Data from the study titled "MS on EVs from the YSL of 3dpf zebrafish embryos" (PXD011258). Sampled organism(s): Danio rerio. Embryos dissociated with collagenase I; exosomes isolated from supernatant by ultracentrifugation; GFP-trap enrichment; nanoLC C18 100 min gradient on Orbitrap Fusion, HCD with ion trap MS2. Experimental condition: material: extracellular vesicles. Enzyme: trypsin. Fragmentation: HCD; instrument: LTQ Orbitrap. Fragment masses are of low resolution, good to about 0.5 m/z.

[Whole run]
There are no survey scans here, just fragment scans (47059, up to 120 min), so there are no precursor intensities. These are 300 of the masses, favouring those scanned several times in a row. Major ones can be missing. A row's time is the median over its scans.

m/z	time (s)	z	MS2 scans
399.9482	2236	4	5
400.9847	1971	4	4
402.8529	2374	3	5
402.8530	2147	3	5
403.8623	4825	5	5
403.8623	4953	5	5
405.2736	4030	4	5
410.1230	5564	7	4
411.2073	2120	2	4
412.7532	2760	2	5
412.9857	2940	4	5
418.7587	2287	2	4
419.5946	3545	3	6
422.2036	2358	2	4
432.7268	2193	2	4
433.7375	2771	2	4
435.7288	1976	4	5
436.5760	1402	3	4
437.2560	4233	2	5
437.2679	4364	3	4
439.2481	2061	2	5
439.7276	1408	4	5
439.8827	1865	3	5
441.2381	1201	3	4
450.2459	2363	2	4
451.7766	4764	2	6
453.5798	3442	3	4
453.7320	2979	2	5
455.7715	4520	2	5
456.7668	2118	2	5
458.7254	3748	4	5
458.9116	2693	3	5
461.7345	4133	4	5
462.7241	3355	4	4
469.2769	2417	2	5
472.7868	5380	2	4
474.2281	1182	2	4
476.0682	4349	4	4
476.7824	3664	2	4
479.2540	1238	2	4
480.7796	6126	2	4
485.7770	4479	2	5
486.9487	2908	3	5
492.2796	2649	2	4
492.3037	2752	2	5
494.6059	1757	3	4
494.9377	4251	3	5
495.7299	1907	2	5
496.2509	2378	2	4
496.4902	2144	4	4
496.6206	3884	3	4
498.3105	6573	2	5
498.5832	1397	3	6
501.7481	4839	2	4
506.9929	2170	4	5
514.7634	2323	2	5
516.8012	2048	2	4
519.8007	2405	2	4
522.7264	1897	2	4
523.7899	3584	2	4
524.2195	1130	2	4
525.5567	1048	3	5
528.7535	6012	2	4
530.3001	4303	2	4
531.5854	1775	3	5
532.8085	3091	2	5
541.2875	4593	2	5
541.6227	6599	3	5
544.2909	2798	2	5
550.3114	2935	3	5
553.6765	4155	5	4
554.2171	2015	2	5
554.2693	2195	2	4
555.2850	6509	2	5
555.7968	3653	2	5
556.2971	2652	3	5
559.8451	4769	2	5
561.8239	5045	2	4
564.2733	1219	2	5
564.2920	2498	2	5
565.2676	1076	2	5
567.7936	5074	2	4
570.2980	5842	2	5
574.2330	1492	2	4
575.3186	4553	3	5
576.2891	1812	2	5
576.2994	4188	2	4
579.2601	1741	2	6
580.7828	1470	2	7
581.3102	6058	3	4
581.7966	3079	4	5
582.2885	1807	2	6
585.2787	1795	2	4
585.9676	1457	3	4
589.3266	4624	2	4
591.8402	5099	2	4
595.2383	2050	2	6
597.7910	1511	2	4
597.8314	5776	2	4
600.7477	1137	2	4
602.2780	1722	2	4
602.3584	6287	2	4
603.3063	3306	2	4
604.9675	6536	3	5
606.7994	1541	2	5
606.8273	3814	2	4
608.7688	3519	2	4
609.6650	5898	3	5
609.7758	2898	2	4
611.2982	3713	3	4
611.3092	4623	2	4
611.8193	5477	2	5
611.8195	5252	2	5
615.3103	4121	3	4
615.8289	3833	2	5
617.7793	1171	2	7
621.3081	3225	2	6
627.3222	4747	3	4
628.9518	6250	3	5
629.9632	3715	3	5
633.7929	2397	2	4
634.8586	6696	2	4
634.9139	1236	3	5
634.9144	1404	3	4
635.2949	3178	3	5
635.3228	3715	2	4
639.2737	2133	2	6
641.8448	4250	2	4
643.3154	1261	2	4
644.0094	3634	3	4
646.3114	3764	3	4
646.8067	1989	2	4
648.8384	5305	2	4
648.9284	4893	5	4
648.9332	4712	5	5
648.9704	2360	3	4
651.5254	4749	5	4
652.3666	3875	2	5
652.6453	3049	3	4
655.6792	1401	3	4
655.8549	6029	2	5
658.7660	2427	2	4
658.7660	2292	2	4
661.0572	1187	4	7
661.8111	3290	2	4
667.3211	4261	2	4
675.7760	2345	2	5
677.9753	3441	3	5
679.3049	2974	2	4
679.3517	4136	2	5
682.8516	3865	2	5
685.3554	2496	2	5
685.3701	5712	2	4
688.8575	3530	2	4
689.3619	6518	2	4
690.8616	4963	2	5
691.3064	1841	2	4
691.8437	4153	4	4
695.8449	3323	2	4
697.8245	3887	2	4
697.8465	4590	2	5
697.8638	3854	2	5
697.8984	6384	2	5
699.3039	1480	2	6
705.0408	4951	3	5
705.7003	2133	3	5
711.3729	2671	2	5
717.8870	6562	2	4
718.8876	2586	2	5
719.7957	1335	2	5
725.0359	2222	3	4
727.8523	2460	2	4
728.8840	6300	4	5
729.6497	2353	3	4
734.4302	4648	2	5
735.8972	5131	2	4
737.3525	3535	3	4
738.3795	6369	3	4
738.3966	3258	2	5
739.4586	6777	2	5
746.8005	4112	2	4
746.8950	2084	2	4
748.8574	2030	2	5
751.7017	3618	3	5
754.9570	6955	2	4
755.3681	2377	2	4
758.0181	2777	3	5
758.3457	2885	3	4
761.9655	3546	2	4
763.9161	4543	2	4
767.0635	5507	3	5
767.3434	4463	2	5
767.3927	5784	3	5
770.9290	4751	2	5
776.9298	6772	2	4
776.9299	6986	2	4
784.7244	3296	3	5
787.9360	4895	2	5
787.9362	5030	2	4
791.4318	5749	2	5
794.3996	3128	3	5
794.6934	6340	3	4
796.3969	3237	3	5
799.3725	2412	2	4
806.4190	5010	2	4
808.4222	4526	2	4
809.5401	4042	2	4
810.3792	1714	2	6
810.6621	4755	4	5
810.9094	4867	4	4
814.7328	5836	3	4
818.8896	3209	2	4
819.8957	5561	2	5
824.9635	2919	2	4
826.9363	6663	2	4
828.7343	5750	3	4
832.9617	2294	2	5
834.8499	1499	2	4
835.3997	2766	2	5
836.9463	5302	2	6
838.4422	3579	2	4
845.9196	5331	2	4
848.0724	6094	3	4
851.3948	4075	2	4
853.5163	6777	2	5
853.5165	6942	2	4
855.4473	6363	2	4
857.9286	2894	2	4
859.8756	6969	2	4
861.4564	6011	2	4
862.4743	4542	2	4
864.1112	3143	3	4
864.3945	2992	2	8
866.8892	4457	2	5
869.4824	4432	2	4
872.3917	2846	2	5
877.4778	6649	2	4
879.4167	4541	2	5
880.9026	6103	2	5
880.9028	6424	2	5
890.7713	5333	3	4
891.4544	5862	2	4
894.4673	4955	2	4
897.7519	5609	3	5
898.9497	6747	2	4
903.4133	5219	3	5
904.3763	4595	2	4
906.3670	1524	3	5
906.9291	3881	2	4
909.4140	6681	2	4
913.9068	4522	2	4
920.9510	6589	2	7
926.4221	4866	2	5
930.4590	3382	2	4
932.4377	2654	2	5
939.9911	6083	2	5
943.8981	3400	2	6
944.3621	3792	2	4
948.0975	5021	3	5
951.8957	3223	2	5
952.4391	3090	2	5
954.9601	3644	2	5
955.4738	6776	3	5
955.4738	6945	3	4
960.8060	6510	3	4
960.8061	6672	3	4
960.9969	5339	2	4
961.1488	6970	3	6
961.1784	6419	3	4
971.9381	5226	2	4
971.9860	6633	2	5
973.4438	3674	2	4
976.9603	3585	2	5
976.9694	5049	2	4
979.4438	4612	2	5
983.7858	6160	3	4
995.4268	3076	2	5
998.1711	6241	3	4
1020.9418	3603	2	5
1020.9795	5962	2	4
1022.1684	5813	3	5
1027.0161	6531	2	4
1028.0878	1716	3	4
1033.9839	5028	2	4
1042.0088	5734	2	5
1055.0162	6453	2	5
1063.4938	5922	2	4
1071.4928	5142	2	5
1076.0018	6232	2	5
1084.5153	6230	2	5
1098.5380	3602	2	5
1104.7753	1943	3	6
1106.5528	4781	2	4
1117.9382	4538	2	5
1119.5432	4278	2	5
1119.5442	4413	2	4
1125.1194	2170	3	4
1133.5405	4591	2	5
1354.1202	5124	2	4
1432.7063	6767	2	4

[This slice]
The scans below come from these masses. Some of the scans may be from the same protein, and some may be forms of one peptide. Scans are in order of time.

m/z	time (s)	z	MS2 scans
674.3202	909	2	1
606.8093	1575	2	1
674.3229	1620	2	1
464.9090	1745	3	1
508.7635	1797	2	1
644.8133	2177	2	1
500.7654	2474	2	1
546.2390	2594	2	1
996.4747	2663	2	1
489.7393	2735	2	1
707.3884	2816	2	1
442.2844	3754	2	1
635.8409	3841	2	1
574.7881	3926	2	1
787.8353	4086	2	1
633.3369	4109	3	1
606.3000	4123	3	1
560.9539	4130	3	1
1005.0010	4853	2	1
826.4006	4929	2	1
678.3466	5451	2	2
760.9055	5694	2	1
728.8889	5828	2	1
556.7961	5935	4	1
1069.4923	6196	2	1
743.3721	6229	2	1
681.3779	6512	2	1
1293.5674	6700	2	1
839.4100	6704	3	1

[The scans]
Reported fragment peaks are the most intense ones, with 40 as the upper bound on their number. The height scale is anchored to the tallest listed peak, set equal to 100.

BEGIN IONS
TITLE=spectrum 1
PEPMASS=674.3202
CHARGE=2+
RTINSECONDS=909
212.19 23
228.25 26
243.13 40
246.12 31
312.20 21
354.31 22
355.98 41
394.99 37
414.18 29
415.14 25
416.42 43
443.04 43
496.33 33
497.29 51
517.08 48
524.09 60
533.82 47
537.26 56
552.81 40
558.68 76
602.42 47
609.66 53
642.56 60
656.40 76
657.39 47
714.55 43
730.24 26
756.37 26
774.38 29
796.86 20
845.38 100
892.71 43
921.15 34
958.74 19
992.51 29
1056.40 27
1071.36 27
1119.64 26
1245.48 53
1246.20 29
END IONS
Sequences that fit:
* INQM[Oxidation]ATAPDSQR	0.80
Source protein: Structural maintenance of chromosomes protein (smc3, Q803N2), if the peptide is right
What each peak is:
228.25 → b2
355.98 → b3
414.18 → y8-H2O++
602.42 → y5
756.37 → y7-H2O
774.38 → y7
845.38 → y8
992.51 → y9

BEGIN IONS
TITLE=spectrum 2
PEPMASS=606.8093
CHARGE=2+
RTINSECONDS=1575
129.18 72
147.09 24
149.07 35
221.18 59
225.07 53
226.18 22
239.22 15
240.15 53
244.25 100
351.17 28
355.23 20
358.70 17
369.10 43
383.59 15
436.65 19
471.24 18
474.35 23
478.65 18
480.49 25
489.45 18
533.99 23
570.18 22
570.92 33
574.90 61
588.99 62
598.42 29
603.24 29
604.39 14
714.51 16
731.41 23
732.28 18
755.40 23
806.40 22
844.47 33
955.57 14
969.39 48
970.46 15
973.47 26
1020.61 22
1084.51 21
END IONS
Sequences that fit:
* [Gln->pyro-Glu]-QKELQETEPK	0.99
Source protein: Structural maintenance of chromosomes protein (smc3, Q803N2)
What each peak is:
129.18 → y1-H2O
147.09 → y1
240.15 → b2
244.25 → y2
351.17 → b3-H2O
355.23 → y3-H2O
369.10 → b3
474.35 → y4
533.99 → b9++
603.24 → y5
604.39 → y5 iso1
731.41 → y6
844.47 → y7
955.57 → y8-H2O
969.39 → b8
970.46 → b8 iso1
973.47 → y8
1084.51 → y9-NH3

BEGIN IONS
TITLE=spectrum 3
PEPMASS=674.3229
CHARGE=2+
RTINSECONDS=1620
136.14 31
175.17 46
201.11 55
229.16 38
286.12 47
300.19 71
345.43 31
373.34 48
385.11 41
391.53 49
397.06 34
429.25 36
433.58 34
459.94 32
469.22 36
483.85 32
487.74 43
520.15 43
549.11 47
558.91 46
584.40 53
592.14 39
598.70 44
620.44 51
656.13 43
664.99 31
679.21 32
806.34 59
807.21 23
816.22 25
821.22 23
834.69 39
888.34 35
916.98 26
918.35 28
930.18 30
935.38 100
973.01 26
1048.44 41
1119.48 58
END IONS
Sequences that fit:
* VEALEQESASER	0.99
Source protein: Amyloid-beta A4 protein (appa, Q6NUZ1)
What each peak is:
175.17 → y1
201.11 → a2
229.16 → b2
300.19 → b3
549.11 → y5
664.99 → p-H2O++
806.34 → y7
807.21 → y7 iso1
918.35 → y8-NH3
935.38 → y8
1048.44 → y9
1119.48 → y10

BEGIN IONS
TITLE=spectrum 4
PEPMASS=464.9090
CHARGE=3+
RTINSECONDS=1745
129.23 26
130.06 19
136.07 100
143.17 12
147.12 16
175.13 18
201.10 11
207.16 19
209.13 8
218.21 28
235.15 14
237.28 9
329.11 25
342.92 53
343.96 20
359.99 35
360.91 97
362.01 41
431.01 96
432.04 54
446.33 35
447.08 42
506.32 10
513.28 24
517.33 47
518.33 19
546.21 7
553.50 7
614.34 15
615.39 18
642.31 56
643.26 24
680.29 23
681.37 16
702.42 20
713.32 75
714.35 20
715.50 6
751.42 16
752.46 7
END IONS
Sequences that fit:
* VRGEAEAYAVEAK	0.95
Source protein: Flotillin (flot1a, Q7ZZ76)
What each peak is:
136.07 → Imm-Y
147.12 → y1
201.10 → y2-NH3
218.21 → y2
329.11 → y3-H2O
446.33 → y4
513.28 → b5
517.33 → y5
518.33 → y5 iso1
642.31 → b6
643.26 → b6 iso1
680.29 → y6
713.32 → b7
714.35 → b7 iso1
751.42 → y7
752.46 → y7 iso1

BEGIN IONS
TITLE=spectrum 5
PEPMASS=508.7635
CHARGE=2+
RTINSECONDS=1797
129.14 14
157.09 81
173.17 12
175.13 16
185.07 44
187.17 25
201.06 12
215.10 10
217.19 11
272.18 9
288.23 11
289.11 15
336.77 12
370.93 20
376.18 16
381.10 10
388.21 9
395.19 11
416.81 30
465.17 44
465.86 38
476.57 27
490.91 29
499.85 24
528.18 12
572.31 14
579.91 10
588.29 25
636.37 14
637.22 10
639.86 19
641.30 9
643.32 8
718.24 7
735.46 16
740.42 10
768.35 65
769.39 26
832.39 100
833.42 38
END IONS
Sequences that fit:
* SPPVM[Oxidation]ISGGR	0.99
Source protein: Flotillin (flot1a, Q7ZZ76)
What each peak is:
157.09 → a2
175.13 → y1
185.07 → b2
215.10 → y2-NH3
289.11 → y3
376.18 → y4
381.10 → b4
416.81 → y8++
465.17 → y9++
499.85 → p-H2O++
528.18 → b5
636.37 → y6
641.30 → b6
718.24 → y7-NH3
735.46 → y7
832.39 → y8
833.42 → y8 iso1

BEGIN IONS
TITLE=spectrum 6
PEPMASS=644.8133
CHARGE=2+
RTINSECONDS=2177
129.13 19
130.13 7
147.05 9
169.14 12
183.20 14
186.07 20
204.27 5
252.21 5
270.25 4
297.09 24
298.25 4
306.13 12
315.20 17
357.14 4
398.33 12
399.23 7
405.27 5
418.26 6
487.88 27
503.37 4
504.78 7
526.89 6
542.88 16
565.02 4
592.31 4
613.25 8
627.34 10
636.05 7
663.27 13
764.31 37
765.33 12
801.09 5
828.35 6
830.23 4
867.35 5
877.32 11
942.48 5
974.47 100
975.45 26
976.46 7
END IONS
Sequences that fit:
* EGQPITC[Carbamidomethyl]DQLK	0.99
Source protein: ATP-dependent 6-phosphofructokinase (pfkma, Q66HV8)
What each peak is:
129.13 → y1-H2O
147.05 → y1
169.14 → b2-H2O
297.09 → b3-H2O
315.20 → b3
487.88 → y8++
503.37 → y4
542.88 → y9-H2O++
663.27 → y5
764.31 → y6
765.33 → y6 iso1
877.32 → y7
974.47 → y8
975.45 → y8 iso1

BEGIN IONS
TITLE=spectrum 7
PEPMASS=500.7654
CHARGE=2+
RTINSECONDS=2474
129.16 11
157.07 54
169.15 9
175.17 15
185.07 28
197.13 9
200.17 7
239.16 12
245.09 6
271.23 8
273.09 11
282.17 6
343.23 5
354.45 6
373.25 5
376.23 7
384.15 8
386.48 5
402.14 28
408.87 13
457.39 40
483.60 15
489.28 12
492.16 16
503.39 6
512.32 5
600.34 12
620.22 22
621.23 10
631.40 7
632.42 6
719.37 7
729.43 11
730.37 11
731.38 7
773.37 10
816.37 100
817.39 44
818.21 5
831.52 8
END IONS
Compared with scan 5, the neutral mass is about 16.00 Da lighter. The peaks in common include scan 5's b2, y1 and y4. Shifted by that mass, divided by the ion's charge: that scan's b5 to 512.32, y6 to 620.22, y7 to 719.37, y8 to 816.37, y8++ to 408.87.
Sequences that fit:
* SPPVMISGGR	0.99
Source protein: Flotillin (flot1a, Q7ZZ76)
What each peak is:
157.07 → a2
175.17 → y1
185.07 → b2
245.09 → y5++
271.23 → y3-H2O
282.17 → b3
376.23 → y4
408.87 → y8++
457.39 → y9++
489.28 → y5
512.32 → b5
620.22 → y6
621.23 → y6 iso1
719.37 → y7
816.37 → y8
817.39 → y8 iso1

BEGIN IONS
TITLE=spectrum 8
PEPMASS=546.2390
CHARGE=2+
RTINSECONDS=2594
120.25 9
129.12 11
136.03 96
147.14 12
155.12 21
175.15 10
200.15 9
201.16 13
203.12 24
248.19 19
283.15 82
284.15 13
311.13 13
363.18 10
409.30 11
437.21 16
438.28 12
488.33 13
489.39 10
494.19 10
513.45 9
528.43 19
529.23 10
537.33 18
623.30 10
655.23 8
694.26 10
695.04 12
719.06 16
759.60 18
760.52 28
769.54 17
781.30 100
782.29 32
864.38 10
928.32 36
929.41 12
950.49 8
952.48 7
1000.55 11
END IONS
Sequences that fit:
* YFGTEMDTK	0.99
Source protein: Transferrin receptor protein 1 (tfr1b, A0AB32TIL0)
What each peak is:
129.12 → y1-H2O
147.14 → y1
248.19 → y2
283.15 → a2
311.13 → b2
363.18 → y3
494.19 → y4
537.33 → p-H2O++
623.30 → y5
781.30 → y7
782.29 → y7 iso1
928.32 → y8
929.41 → y8 iso1

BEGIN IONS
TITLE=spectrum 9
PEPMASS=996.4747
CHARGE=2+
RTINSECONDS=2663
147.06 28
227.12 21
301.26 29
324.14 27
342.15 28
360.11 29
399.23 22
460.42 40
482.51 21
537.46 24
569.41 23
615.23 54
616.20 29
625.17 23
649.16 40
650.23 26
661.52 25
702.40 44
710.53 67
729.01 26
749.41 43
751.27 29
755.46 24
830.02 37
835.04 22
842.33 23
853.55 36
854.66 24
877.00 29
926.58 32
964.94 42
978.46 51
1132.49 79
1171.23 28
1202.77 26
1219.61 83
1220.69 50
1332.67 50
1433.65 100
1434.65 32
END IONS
Sequences that fit:
* EETAQTLSNNTTSPEEIK	0.90
Source protein: Plasma membrane ascorbate-dependent reductase CYBRD1 (cybrd1, Q503V1)
What each peak is:
147.06 → y1
342.15 → b3-H2O
360.11 → b3
615.23 → y5
702.40 → y6
755.46 → b7-H2O
842.33 → b8-H2O
1132.49 → y10
1219.61 → y11
1220.69 → y11 iso1
1332.67 → y12
1433.65 → y13
1434.65 → y13 iso1

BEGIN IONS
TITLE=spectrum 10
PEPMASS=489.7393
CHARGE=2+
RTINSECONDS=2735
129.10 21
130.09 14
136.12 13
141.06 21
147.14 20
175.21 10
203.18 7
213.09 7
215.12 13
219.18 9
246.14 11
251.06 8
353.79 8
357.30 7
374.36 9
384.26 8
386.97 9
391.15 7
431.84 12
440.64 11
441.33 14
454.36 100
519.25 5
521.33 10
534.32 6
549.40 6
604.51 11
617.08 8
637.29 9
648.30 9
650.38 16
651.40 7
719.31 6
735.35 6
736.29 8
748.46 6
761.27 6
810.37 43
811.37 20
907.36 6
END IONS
Sequences that fit:
* APC[Carbamidomethyl]EFNLK	0.99
Source protein: Alpha-1,4 glucan phosphorylase (pygma, Q503C7)
What each peak is:
129.10 → y1-H2O
141.06 → a2
147.14 → y1
357.30 → y3-NH3
374.36 → y3
454.36 → y7++
521.33 → y4
650.38 → y5
651.40 → y5 iso1
719.31 → b6
810.37 → y6
811.37 → y6 iso1
907.36 → y7

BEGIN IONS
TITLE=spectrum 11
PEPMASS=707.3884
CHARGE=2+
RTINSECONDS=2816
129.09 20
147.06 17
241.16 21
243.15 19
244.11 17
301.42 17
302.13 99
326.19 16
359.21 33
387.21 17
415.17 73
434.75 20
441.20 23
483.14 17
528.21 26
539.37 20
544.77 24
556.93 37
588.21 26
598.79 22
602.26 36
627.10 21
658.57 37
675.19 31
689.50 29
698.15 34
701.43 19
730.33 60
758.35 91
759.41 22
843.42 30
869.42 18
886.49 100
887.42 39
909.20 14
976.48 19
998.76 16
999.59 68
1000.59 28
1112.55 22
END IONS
Sequences that fit:
* SDVILQGVSRPDK	0.99
Source protein: Integrin alpha-5 precursor (itga5, Q5I2A9)
What each peak is:
129.09 → y1-H2O
147.06 → y1
302.13 → b3
359.21 → y3
387.21 → a4
415.17 → b4
434.75 → y8-H2O++
528.21 → b5
556.93 → y10++
602.26 → y5
698.15 → p-H2O++
701.43 → y6
758.35 → y7
759.41 → y7 iso1
869.42 → y8-NH3
886.49 → y8
887.42 → y8 iso1
999.59 → y9
1000.59 → y9 iso1
1112.55 → y10

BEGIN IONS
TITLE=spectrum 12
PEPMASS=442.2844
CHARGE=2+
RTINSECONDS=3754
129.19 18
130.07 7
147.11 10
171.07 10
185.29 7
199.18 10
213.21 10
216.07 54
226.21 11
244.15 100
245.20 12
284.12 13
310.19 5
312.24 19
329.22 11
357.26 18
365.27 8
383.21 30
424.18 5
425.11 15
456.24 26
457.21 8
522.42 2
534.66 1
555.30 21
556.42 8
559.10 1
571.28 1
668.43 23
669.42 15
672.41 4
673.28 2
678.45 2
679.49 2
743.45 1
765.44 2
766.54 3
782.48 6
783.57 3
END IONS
Sequences that fit:
* TNLVVLPK	0.99
Source protein: Scavenger receptor class B member 1 (scarb1, A0A8M6Z8R4)
What each peak is:
147.11 → y1
199.18 → b2-NH3
216.07 → b2
226.21 → y2-H2O
244.15 → y2
312.24 → b3-NH3
329.22 → b3
357.26 → y3
456.24 → y4
457.21 → y4 iso1
555.30 → y5
556.42 → y5 iso1
668.43 → y6
765.44 → y7-NH3
782.48 → y7
783.57 → y7 iso1

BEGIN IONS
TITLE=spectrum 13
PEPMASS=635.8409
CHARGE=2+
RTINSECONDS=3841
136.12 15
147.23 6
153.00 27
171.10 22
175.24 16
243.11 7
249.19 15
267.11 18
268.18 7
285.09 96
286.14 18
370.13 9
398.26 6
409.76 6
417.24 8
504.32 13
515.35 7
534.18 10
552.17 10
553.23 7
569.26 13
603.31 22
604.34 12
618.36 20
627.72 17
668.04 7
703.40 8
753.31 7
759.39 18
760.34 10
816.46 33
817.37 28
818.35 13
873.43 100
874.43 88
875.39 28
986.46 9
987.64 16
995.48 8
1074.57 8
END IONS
Sequences that fit:
* [Acetyl]-AGNLGGGVVSIER	0.85
Source protein: Large ribosomal subunit protein eL22 (rpl22, F1QG80)
What each peak is:
153.00 → b2-H2O
171.10 → b2
175.24 → y1
267.11 → b3-H2O
285.09 → b3
370.13 → a4
398.26 → b4
417.24 → y3
504.32 → y4
552.17 → b7-NH3
569.26 → b7
603.31 → y5
604.34 → y5 iso1
759.39 → y7
760.34 → y7 iso1
816.46 → y8
873.43 → y9
986.46 → y10

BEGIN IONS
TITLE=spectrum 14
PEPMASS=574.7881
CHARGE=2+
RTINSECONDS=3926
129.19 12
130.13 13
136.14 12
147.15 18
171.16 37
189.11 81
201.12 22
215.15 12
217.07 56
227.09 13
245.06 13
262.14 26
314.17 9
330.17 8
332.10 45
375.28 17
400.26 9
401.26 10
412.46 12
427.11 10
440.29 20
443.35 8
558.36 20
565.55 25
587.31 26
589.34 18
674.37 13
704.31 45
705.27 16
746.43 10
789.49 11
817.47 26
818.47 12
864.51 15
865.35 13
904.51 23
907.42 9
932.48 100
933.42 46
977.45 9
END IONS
Sequences that fit:
* SEDLDTLIDK	0.99
Source protein: Structural maintenance of chromosomes protein (smc3, Q803N2)
What each peak is:
129.19 → y1-H2O
130.13 → y1-NH3
147.15 → y1
189.11 → a2
217.07 → b2
245.06 → y2-NH3
262.14 → y2
314.17 → b3-H2O
332.10 → b3
375.28 → y3
427.11 → b4-H2O
589.34 → y5
704.31 → y6
705.27 → y6 iso1
817.47 → y7
818.47 → y7 iso1
932.48 → y8
933.42 → y8 iso1

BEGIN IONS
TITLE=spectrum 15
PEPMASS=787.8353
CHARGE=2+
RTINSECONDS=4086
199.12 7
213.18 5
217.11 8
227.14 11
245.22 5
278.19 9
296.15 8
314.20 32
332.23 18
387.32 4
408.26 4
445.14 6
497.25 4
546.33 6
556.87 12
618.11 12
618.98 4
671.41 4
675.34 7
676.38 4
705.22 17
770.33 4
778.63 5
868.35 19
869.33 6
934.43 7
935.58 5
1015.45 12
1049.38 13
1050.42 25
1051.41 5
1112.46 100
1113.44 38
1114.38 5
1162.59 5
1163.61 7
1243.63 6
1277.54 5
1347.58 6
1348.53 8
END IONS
Sequences that fit:
* ETTMPFYSPDAC[Carbamidomethyl]R	0.99
Source protein: Scavenger receptor class B member 1 (scarb1, A0A8M6Z8R4)
What each peak is:
213.18 → b2-H2O
314.20 → b3-H2O
332.23 → b3
445.14 → b4-H2O
556.87 → y9++
618.11 → y5
618.98 → y5 iso1
705.22 → y6
868.35 → y7
869.33 → y7 iso1
1015.45 → y8
1112.46 → y9
1113.44 → y9 iso1
1243.63 → y10

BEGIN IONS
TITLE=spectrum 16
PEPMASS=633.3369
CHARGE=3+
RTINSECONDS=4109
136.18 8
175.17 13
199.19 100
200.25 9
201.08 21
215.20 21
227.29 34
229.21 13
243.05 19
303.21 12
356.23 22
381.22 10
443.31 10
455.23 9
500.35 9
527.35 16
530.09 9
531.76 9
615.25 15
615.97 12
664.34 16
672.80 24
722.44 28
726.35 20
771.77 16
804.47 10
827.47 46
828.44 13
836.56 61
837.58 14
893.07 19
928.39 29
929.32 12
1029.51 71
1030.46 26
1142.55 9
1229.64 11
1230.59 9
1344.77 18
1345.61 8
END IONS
Sequences that fit:
* IIEVVDSITTTAQSHQR	0.99
Source protein: ATP-dependent 6-phosphofructokinase (pfkma, Q66HV8)
What each peak is:
175.17 → y1
199.19 → a2
227.29 → b2
303.21 → y2
356.23 → b3
455.23 → b4
527.35 → y4
615.25 → y11++
672.80 → y12++
722.44 → y13++
726.35 → y6
771.77 → y14++
827.47 → y7
828.44 → y7 iso1
836.56 → y15++
893.07 → y16++
928.39 → y8
929.32 → y8 iso1
1029.51 → y9
1030.46 → y9 iso1
1142.55 → y10
1229.64 → y11
1230.59 → y11 iso1
1344.77 → y12
1345.61 → y12 iso1

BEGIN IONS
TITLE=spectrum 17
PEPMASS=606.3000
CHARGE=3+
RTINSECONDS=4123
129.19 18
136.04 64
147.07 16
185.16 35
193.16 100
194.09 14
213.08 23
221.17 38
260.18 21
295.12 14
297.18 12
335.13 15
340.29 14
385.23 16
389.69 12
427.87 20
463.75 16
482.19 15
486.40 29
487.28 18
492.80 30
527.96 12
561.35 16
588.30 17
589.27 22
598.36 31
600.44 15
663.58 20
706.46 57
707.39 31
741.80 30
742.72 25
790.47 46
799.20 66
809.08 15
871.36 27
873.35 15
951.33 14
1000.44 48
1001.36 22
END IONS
Sequences that fit:
* GYNASEYYNRIPELK	0.99
Source protein: Alpha-1,4 glucan phosphorylase (pygma, Q503C7)
What each peak is:
129.19 → y1-H2O
136.04 → Imm-Y
147.07 → y1
193.16 → a2
221.17 → b2
260.18 → y2
335.13 → b3
486.40 → y4
598.36 → y9++
600.44 → p-H2O+++
706.46 → y11++
741.80 → y12++
799.20 → y13++

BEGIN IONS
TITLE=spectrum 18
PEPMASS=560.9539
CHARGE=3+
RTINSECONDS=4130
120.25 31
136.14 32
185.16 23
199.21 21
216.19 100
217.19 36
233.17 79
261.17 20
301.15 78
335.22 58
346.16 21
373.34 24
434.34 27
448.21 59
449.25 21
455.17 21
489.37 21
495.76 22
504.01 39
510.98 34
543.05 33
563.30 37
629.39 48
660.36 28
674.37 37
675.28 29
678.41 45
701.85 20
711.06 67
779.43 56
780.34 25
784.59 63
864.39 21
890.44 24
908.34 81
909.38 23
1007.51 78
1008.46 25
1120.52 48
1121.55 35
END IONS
Sequences that fit:
* LFYHIVETDEVSTK	0.99
Source protein: Structural maintenance of chromosomes protein (smc3, Q803N2)
What each peak is:
120.25 → Imm-F
136.14 → Imm-Y
233.17 → a2
261.17 → b2
335.22 → y3
434.34 → y4
455.17 → y8++
563.30 → y5
629.39 → y11++
660.36 → y6-H2O
674.37 → b5
678.41 → y6
701.85 → y12-H2O++
711.06 → y12++
779.43 → y7
780.34 → y7 iso1
784.59 → y13++
890.44 → y8-H2O
908.34 → y8
909.38 → y8 iso1
1007.51 → y9
1008.46 → y9 iso1
1120.52 → y10
1121.55 → y10 iso1

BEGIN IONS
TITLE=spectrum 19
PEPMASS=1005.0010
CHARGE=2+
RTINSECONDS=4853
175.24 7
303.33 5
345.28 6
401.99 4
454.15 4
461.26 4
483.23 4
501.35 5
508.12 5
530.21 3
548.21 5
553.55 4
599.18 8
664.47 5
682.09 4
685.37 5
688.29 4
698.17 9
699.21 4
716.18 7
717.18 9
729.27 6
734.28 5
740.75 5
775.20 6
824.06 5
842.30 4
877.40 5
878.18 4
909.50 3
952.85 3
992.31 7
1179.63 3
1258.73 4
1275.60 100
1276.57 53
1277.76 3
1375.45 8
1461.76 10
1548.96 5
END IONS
Sequences that fit:
* ASSSQSSVPSVDQFTGVGIR	0.90
Source protein: Structural maintenance of chromosomes protein (smc3, Q803N2)
What each peak is:
175.24 → y1
345.28 → y3
461.26 → b5
483.23 → y5-H2O
501.35 → y5
530.21 → b6-H2O
548.21 → b6
716.18 → b8-H2O
717.18 → b8-NH3
734.28 → b8
877.40 → y8
992.31 → y9
1258.73 → y12-NH3
1275.60 → y12
1276.57 → y12 iso1
1461.76 → y14

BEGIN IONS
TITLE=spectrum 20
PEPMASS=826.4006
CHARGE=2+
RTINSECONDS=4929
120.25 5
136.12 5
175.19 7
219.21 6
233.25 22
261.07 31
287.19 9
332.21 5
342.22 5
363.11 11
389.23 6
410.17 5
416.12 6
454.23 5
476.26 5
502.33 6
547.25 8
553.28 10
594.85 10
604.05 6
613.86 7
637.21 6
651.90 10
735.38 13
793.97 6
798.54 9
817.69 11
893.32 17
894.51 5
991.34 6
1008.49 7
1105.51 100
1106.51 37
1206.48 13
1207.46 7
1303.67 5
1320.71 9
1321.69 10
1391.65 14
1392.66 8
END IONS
Sequences that fit:
* IFANTPDSAC[Carbamidomethyl]VLGMR	0.99
Source protein: ATP-dependent 6-phosphofructokinase (pfkma, Q66HV8)
What each peak is:
120.25 → Imm-F
175.19 → y1
233.25 → a2
261.07 → b2
332.21 → b3
363.11 → y3
476.26 → y4
547.25 → b5
553.28 → y10++
594.85 → y11-H2O++
604.05 → y11++
651.90 → y12-H2O++
735.38 → y6
817.69 → p-H2O++
893.32 → y8
894.51 → y8 iso1
991.34 → y9-NH3
1008.49 → y9
1105.51 → y10
1106.51 → y10 iso1
1206.48 → y11
1207.46 → y11 iso1
1303.67 → y12-NH3
1320.71 → y12
1391.65 → y13
1392.66 → y13 iso1

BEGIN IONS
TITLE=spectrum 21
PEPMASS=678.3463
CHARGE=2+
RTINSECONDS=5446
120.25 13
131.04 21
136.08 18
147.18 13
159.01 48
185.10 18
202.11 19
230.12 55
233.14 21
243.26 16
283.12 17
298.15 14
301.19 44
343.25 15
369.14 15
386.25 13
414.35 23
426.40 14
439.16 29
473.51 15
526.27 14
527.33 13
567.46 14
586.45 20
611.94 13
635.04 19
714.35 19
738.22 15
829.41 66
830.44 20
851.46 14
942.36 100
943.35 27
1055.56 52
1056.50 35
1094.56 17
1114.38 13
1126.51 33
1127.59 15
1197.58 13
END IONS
Sequences that fit:
* SAAALLDQFYEK	0.99
Source protein: Sushi repeat-containing protein SRPX precursor (srpx, Q58ED3)
What each peak is:
120.25 → Imm-F
131.04 → a2
136.08 → Imm-Y
147.18 → y1
159.01 → b2
202.11 → a3
230.12 → b3
283.12 → b4-H2O
301.19 → b4
386.25 → a5
414.35 → b5
439.16 → y3
586.45 → y4
635.04 → y11++
714.35 → y5
829.41 → y6
830.44 → y6 iso1
942.36 → y7
943.35 → y7 iso1
1055.56 → y8
1056.50 → y8 iso1
1126.51 → y9
1127.59 → y9 iso1
1197.58 → y10

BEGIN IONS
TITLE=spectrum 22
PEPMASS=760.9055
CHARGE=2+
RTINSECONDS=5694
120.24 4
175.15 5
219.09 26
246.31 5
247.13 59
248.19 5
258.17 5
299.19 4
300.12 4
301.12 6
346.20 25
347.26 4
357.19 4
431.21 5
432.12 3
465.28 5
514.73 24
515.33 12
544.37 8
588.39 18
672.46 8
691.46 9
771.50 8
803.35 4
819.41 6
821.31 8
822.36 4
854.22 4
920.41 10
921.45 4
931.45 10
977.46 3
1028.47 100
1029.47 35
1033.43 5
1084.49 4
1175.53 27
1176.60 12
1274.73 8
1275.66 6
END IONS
Sequences that fit:
* VFVFPC[Carbamidomethyl]VQQIQR	0.99
Source protein: Flotillin (flot1a, Q7ZZ76)
What each peak is:
120.24 → Imm-F
175.15 → y1
219.09 → a2
247.13 → b2
346.20 → b3
465.28 → a4
514.73 → y8++
544.37 → y4
588.39 → y9++
672.46 → y5
771.50 → y6
931.45 → y7
977.46 → b8
1028.47 → y8
1029.47 → y8 iso1
1175.53 → y9
1176.60 → y9 iso1
1274.73 → y10
1275.66 → y10 iso1

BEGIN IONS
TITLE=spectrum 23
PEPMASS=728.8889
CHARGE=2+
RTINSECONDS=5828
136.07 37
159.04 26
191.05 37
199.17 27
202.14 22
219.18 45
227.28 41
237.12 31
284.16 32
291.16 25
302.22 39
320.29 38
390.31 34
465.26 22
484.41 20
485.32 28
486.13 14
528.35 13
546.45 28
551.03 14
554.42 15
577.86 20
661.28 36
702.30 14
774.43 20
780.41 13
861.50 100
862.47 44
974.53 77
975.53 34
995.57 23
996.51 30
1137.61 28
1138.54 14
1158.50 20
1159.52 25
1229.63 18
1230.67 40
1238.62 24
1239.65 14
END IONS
Sequences that fit:
* AFTYISLDGVVSGK	0.99
Source protein: Transferrin receptor protein 1 (tfr1b, A0AB32TIL0)
What each peak is:
136.07 → Imm-Y
191.05 → a2
202.14 → b2-NH3
219.18 → b2
291.16 → y3
302.22 → b3-H2O
320.29 → b3
390.31 → y4
465.26 → b4-H2O
528.35 → y6-H2O
546.45 → y6
661.28 → y7
774.43 → y8
861.50 → y9
862.47 → y9 iso1
974.53 → y10
975.53 → y10 iso1
1137.61 → y11
1138.54 → y11 iso1
1238.62 → y12
1239.65 → y12 iso1

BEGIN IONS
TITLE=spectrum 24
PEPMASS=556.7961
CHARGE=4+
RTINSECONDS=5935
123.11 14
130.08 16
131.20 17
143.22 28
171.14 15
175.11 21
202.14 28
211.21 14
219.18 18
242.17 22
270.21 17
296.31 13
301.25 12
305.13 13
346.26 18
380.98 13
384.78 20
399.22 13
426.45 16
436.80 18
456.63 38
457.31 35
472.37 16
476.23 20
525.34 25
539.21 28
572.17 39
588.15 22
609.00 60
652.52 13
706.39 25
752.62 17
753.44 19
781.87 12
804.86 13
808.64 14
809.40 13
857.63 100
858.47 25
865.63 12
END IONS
Sequences that fit:
* GLVLQPLAELKEETDFEHR	0.95
Source protein: ATP-dependent 6-phosphofructokinase (pfkma, Q66HV8)
What each peak is:
143.22 → a2
171.14 → b2
175.11 → y1
242.17 → a3
270.21 → b3
572.17 → y14+++
588.15 → y4
652.52 → y10++ or y16+++
752.62 → y12++ or b14-H2O++
857.63 → y14++

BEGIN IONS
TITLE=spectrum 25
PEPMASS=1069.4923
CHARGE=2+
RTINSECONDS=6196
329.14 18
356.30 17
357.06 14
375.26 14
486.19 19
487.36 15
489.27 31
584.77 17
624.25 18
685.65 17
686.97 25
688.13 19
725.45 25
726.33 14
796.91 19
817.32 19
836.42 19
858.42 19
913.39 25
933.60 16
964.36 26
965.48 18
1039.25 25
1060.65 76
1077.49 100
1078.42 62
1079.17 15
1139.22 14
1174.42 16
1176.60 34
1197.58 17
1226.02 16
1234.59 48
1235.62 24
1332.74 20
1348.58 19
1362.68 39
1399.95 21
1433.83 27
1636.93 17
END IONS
Sequences that fit:
* QSSAESDAWVLQFAEAENR	0.90
Source protein: Putative nucleotidyltransferase MAB21L1 (mab21l1, Q6NYB4) (or a close relative)
What each peak is:
356.30 → b4-H2O
486.19 → b5-NH3
489.27 → y4
836.42 → y7
964.36 → y8
965.48 → y8 iso1
1060.65 → p-H2O++
1077.49 → y9
1078.42 → y9 iso1
1174.42 → b11
1176.60 → y10
1362.68 → y11
1433.83 → y12

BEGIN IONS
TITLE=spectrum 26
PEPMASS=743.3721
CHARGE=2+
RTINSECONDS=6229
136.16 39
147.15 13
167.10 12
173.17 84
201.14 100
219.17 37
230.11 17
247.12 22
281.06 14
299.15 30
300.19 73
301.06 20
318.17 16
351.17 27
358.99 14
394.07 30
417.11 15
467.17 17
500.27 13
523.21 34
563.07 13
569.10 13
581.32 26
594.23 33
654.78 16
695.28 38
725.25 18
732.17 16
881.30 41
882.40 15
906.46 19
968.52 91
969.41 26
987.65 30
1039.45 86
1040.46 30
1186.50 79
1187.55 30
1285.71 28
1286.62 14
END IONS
Sequences that fit:
* SIVFASWTAGDFGK	0.99
Source protein: Transferrin receptor protein 1 (tfr1b, A0AB32TIL0)
What each peak is:
147.15 → y1
173.17 → a2
201.14 → b2
300.19 → b3
351.17 → y3
500.27 → b5-H2O
523.21 → y5
594.23 → y6
695.28 → y7
881.30 → y8
882.40 → y8 iso1
968.52 → y9
969.41 → y9 iso1
1039.45 → y10
1040.46 → y10 iso1
1186.50 → y11
1187.55 → y11 iso1
1285.71 → y12
1286.62 → y12 iso1

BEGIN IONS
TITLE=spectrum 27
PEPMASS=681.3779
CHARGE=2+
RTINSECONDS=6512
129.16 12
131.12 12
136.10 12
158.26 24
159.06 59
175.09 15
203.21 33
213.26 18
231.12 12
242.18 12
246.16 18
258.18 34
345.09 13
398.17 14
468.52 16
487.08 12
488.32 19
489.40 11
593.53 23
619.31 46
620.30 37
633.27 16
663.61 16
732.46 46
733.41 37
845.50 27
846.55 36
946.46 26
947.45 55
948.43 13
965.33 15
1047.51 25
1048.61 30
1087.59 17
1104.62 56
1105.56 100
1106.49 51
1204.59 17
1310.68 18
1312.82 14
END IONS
Sequences that fit:
* SAVGTTLLMELAR	0.99
Source protein: Transferrin receptor protein 1 (tfr1b, A0AB32TIL0)
What each peak is:
131.12 → a2
159.06 → b2
175.09 → y1
246.16 → y2
258.18 → b3
398.17 → b5-H2O
488.32 → y4
593.53 → y11-H2O++
619.31 → y5
732.46 → y6
845.50 → y7
946.46 → y8
1047.51 → y9
1087.59 → y10-NH3
1104.62 → y10

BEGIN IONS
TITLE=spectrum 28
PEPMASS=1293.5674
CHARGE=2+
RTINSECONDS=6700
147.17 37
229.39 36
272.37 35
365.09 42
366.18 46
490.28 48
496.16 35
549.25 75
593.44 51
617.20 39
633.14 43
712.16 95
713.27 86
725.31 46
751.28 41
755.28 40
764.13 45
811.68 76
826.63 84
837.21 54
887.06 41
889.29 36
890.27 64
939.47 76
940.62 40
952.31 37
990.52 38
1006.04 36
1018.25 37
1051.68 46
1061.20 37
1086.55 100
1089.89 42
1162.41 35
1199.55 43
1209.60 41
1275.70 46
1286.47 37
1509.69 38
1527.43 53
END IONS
Sequences that fit:
* NENSNSNYTTDFIFNLYSEEGK	0.90
Source protein: ATP-dependent 6-phosphofructokinase (pfkma, Q66HV8)
What each peak is:
147.17 → y1
549.25 → y5
712.16 → y6
939.47 → y8
940.62 → y8 iso1
1086.55 → y9
1199.55 → y10

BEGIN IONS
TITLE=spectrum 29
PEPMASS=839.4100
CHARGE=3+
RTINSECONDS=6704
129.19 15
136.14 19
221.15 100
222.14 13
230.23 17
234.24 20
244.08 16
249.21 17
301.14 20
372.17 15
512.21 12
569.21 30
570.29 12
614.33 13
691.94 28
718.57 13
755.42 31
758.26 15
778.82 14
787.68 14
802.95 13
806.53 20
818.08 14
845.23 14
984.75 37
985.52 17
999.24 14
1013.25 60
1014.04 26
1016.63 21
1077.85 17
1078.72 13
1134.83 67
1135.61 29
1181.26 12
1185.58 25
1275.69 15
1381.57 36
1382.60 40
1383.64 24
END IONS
Sequences that fit:
* TFNEGPFLTKPVGELMWGYDSK	0.99
Source protein: Scavenger receptor class B member 1 (scarb1, A0A8M6Z8R4)
What each peak is:
129.19 → y1-H2O
136.14 → Imm-Y
221.15 → a2
234.24 → y2
249.21 → b2
512.21 → y4
569.21 → y5
570.29 → y5 iso1
755.42 → y6
984.75 → y17++
1013.25 → y18++
1077.85 → y19++
1134.83 → y20++
1185.58 → y10
1381.57 → y12

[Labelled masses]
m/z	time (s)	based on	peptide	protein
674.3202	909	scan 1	INQM[Oxidation]ATAPDSQR (uncertain)	smc3, if the peptide is right
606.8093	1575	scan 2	[Gln->pyro-Glu]-QKELQETEPK	smc3
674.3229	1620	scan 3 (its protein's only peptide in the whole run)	VEALEQESASER	appa (rests on one peptide)
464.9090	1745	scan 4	VRGEAEAYAVEAK	flot1a
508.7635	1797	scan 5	SPPVM[Oxidation]ISGGR	flot1a
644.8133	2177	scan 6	EGQPITC[Carbamidomethyl]DQLK	pfkma
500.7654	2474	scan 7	SPPVMISGGR	flot1a
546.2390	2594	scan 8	YFGTEMDTK	tfr1b
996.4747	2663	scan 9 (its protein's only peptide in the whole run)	EETAQTLSNNTTSPEEIK	cybrd1 (rests on one peptide)
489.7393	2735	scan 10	APC[Carbamidomethyl]EFNLK	pygma
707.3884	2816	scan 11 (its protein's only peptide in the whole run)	SDVILQGVSRPDK	itga5 (rests on one peptide)
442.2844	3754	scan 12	TNLVVLPK	scarb1
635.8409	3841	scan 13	[Acetyl]-AGNLGGGVVSIER	rpl22
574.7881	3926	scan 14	SEDLDTLIDK	smc3
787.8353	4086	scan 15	ETTMPFYSPDAC[Carbamidomethyl]R	scarb1
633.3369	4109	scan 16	IIEVVDSITTTAQSHQR	pfkma
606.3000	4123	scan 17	GYNASEYYNRIPELK	pygma
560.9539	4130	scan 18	LFYHIVETDEVSTK	smc3
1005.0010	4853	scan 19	ASSSQSSVPSVDQFTGVGIR	smc3
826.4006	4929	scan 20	IFANTPDSAC[Carbamidomethyl]VLGMR	pfkma
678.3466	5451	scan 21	SAAALLDQFYEK	srpx
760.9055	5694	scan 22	VFVFPC[Carbamidomethyl]VQQIQR	flot1a
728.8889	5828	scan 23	AFTYISLDGVVSGK	tfr1b
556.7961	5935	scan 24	GLVLQPLAELKEETDFEHR	pfkma
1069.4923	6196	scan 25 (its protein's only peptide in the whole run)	QSSAESDAWVLQFAEAENR	mab21l1 (or a close relative) (rests on one peptide)
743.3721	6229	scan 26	SIVFASWTAGDFGK	tfr1b
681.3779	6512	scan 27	SAVGTTLLMELAR	tfr1b
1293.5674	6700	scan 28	NENSNSNYTTDFIFNLYSEEGK	pfkma
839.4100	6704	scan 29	TFNEGPFLTKPVGELMWGYDSK	scarb1

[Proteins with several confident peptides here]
- Scans 2, 14, 18 and 19: 4 peptides of Structural maintenance of chromosomes protein (smc3, Q803N2). These scans cover residues 341-350, 558-571, 880-889 and 1079-1098 of its 1216 residues. Scan 1 may belong here too.
- Scans 4, 5, 7 and 22: 3 peptides of Flotillin (flot1a, Q7ZZ76). These scans cover residues 19-40 and 318-330 of its 438 residues.
- Scans 6, 16, 20, 24 and 28: 5 peptides of ATP-dependent 6-phosphofructokinase (pfkma, Q66HV8). These scans cover residues 187-203, 272-282, 629-650, 701-715 and 718-736 of its 784 residues.
- Scans 8, 23, 26 and 27: 4 peptides of Transferrin receptor protein 1 (tfr1b, A0AB32TIL0). These scans cover residues 425-437, 452-465, 483-496 and 569-577 of its 771 residues.
- Scans 10 and 17: 2 peptides of Alpha-1,4 glucan phosphorylase (pygma, Q503C7). These scans cover residues 249-256 and 726-740 of its 842 residues.
- Scans 12, 15 and 29: 3 peptides of Scavenger receptor class B member 1 (scarb1, A0A8M6Z8R4). These scans cover residues 163-184, 267-279 and 430-437 of its 511 residues.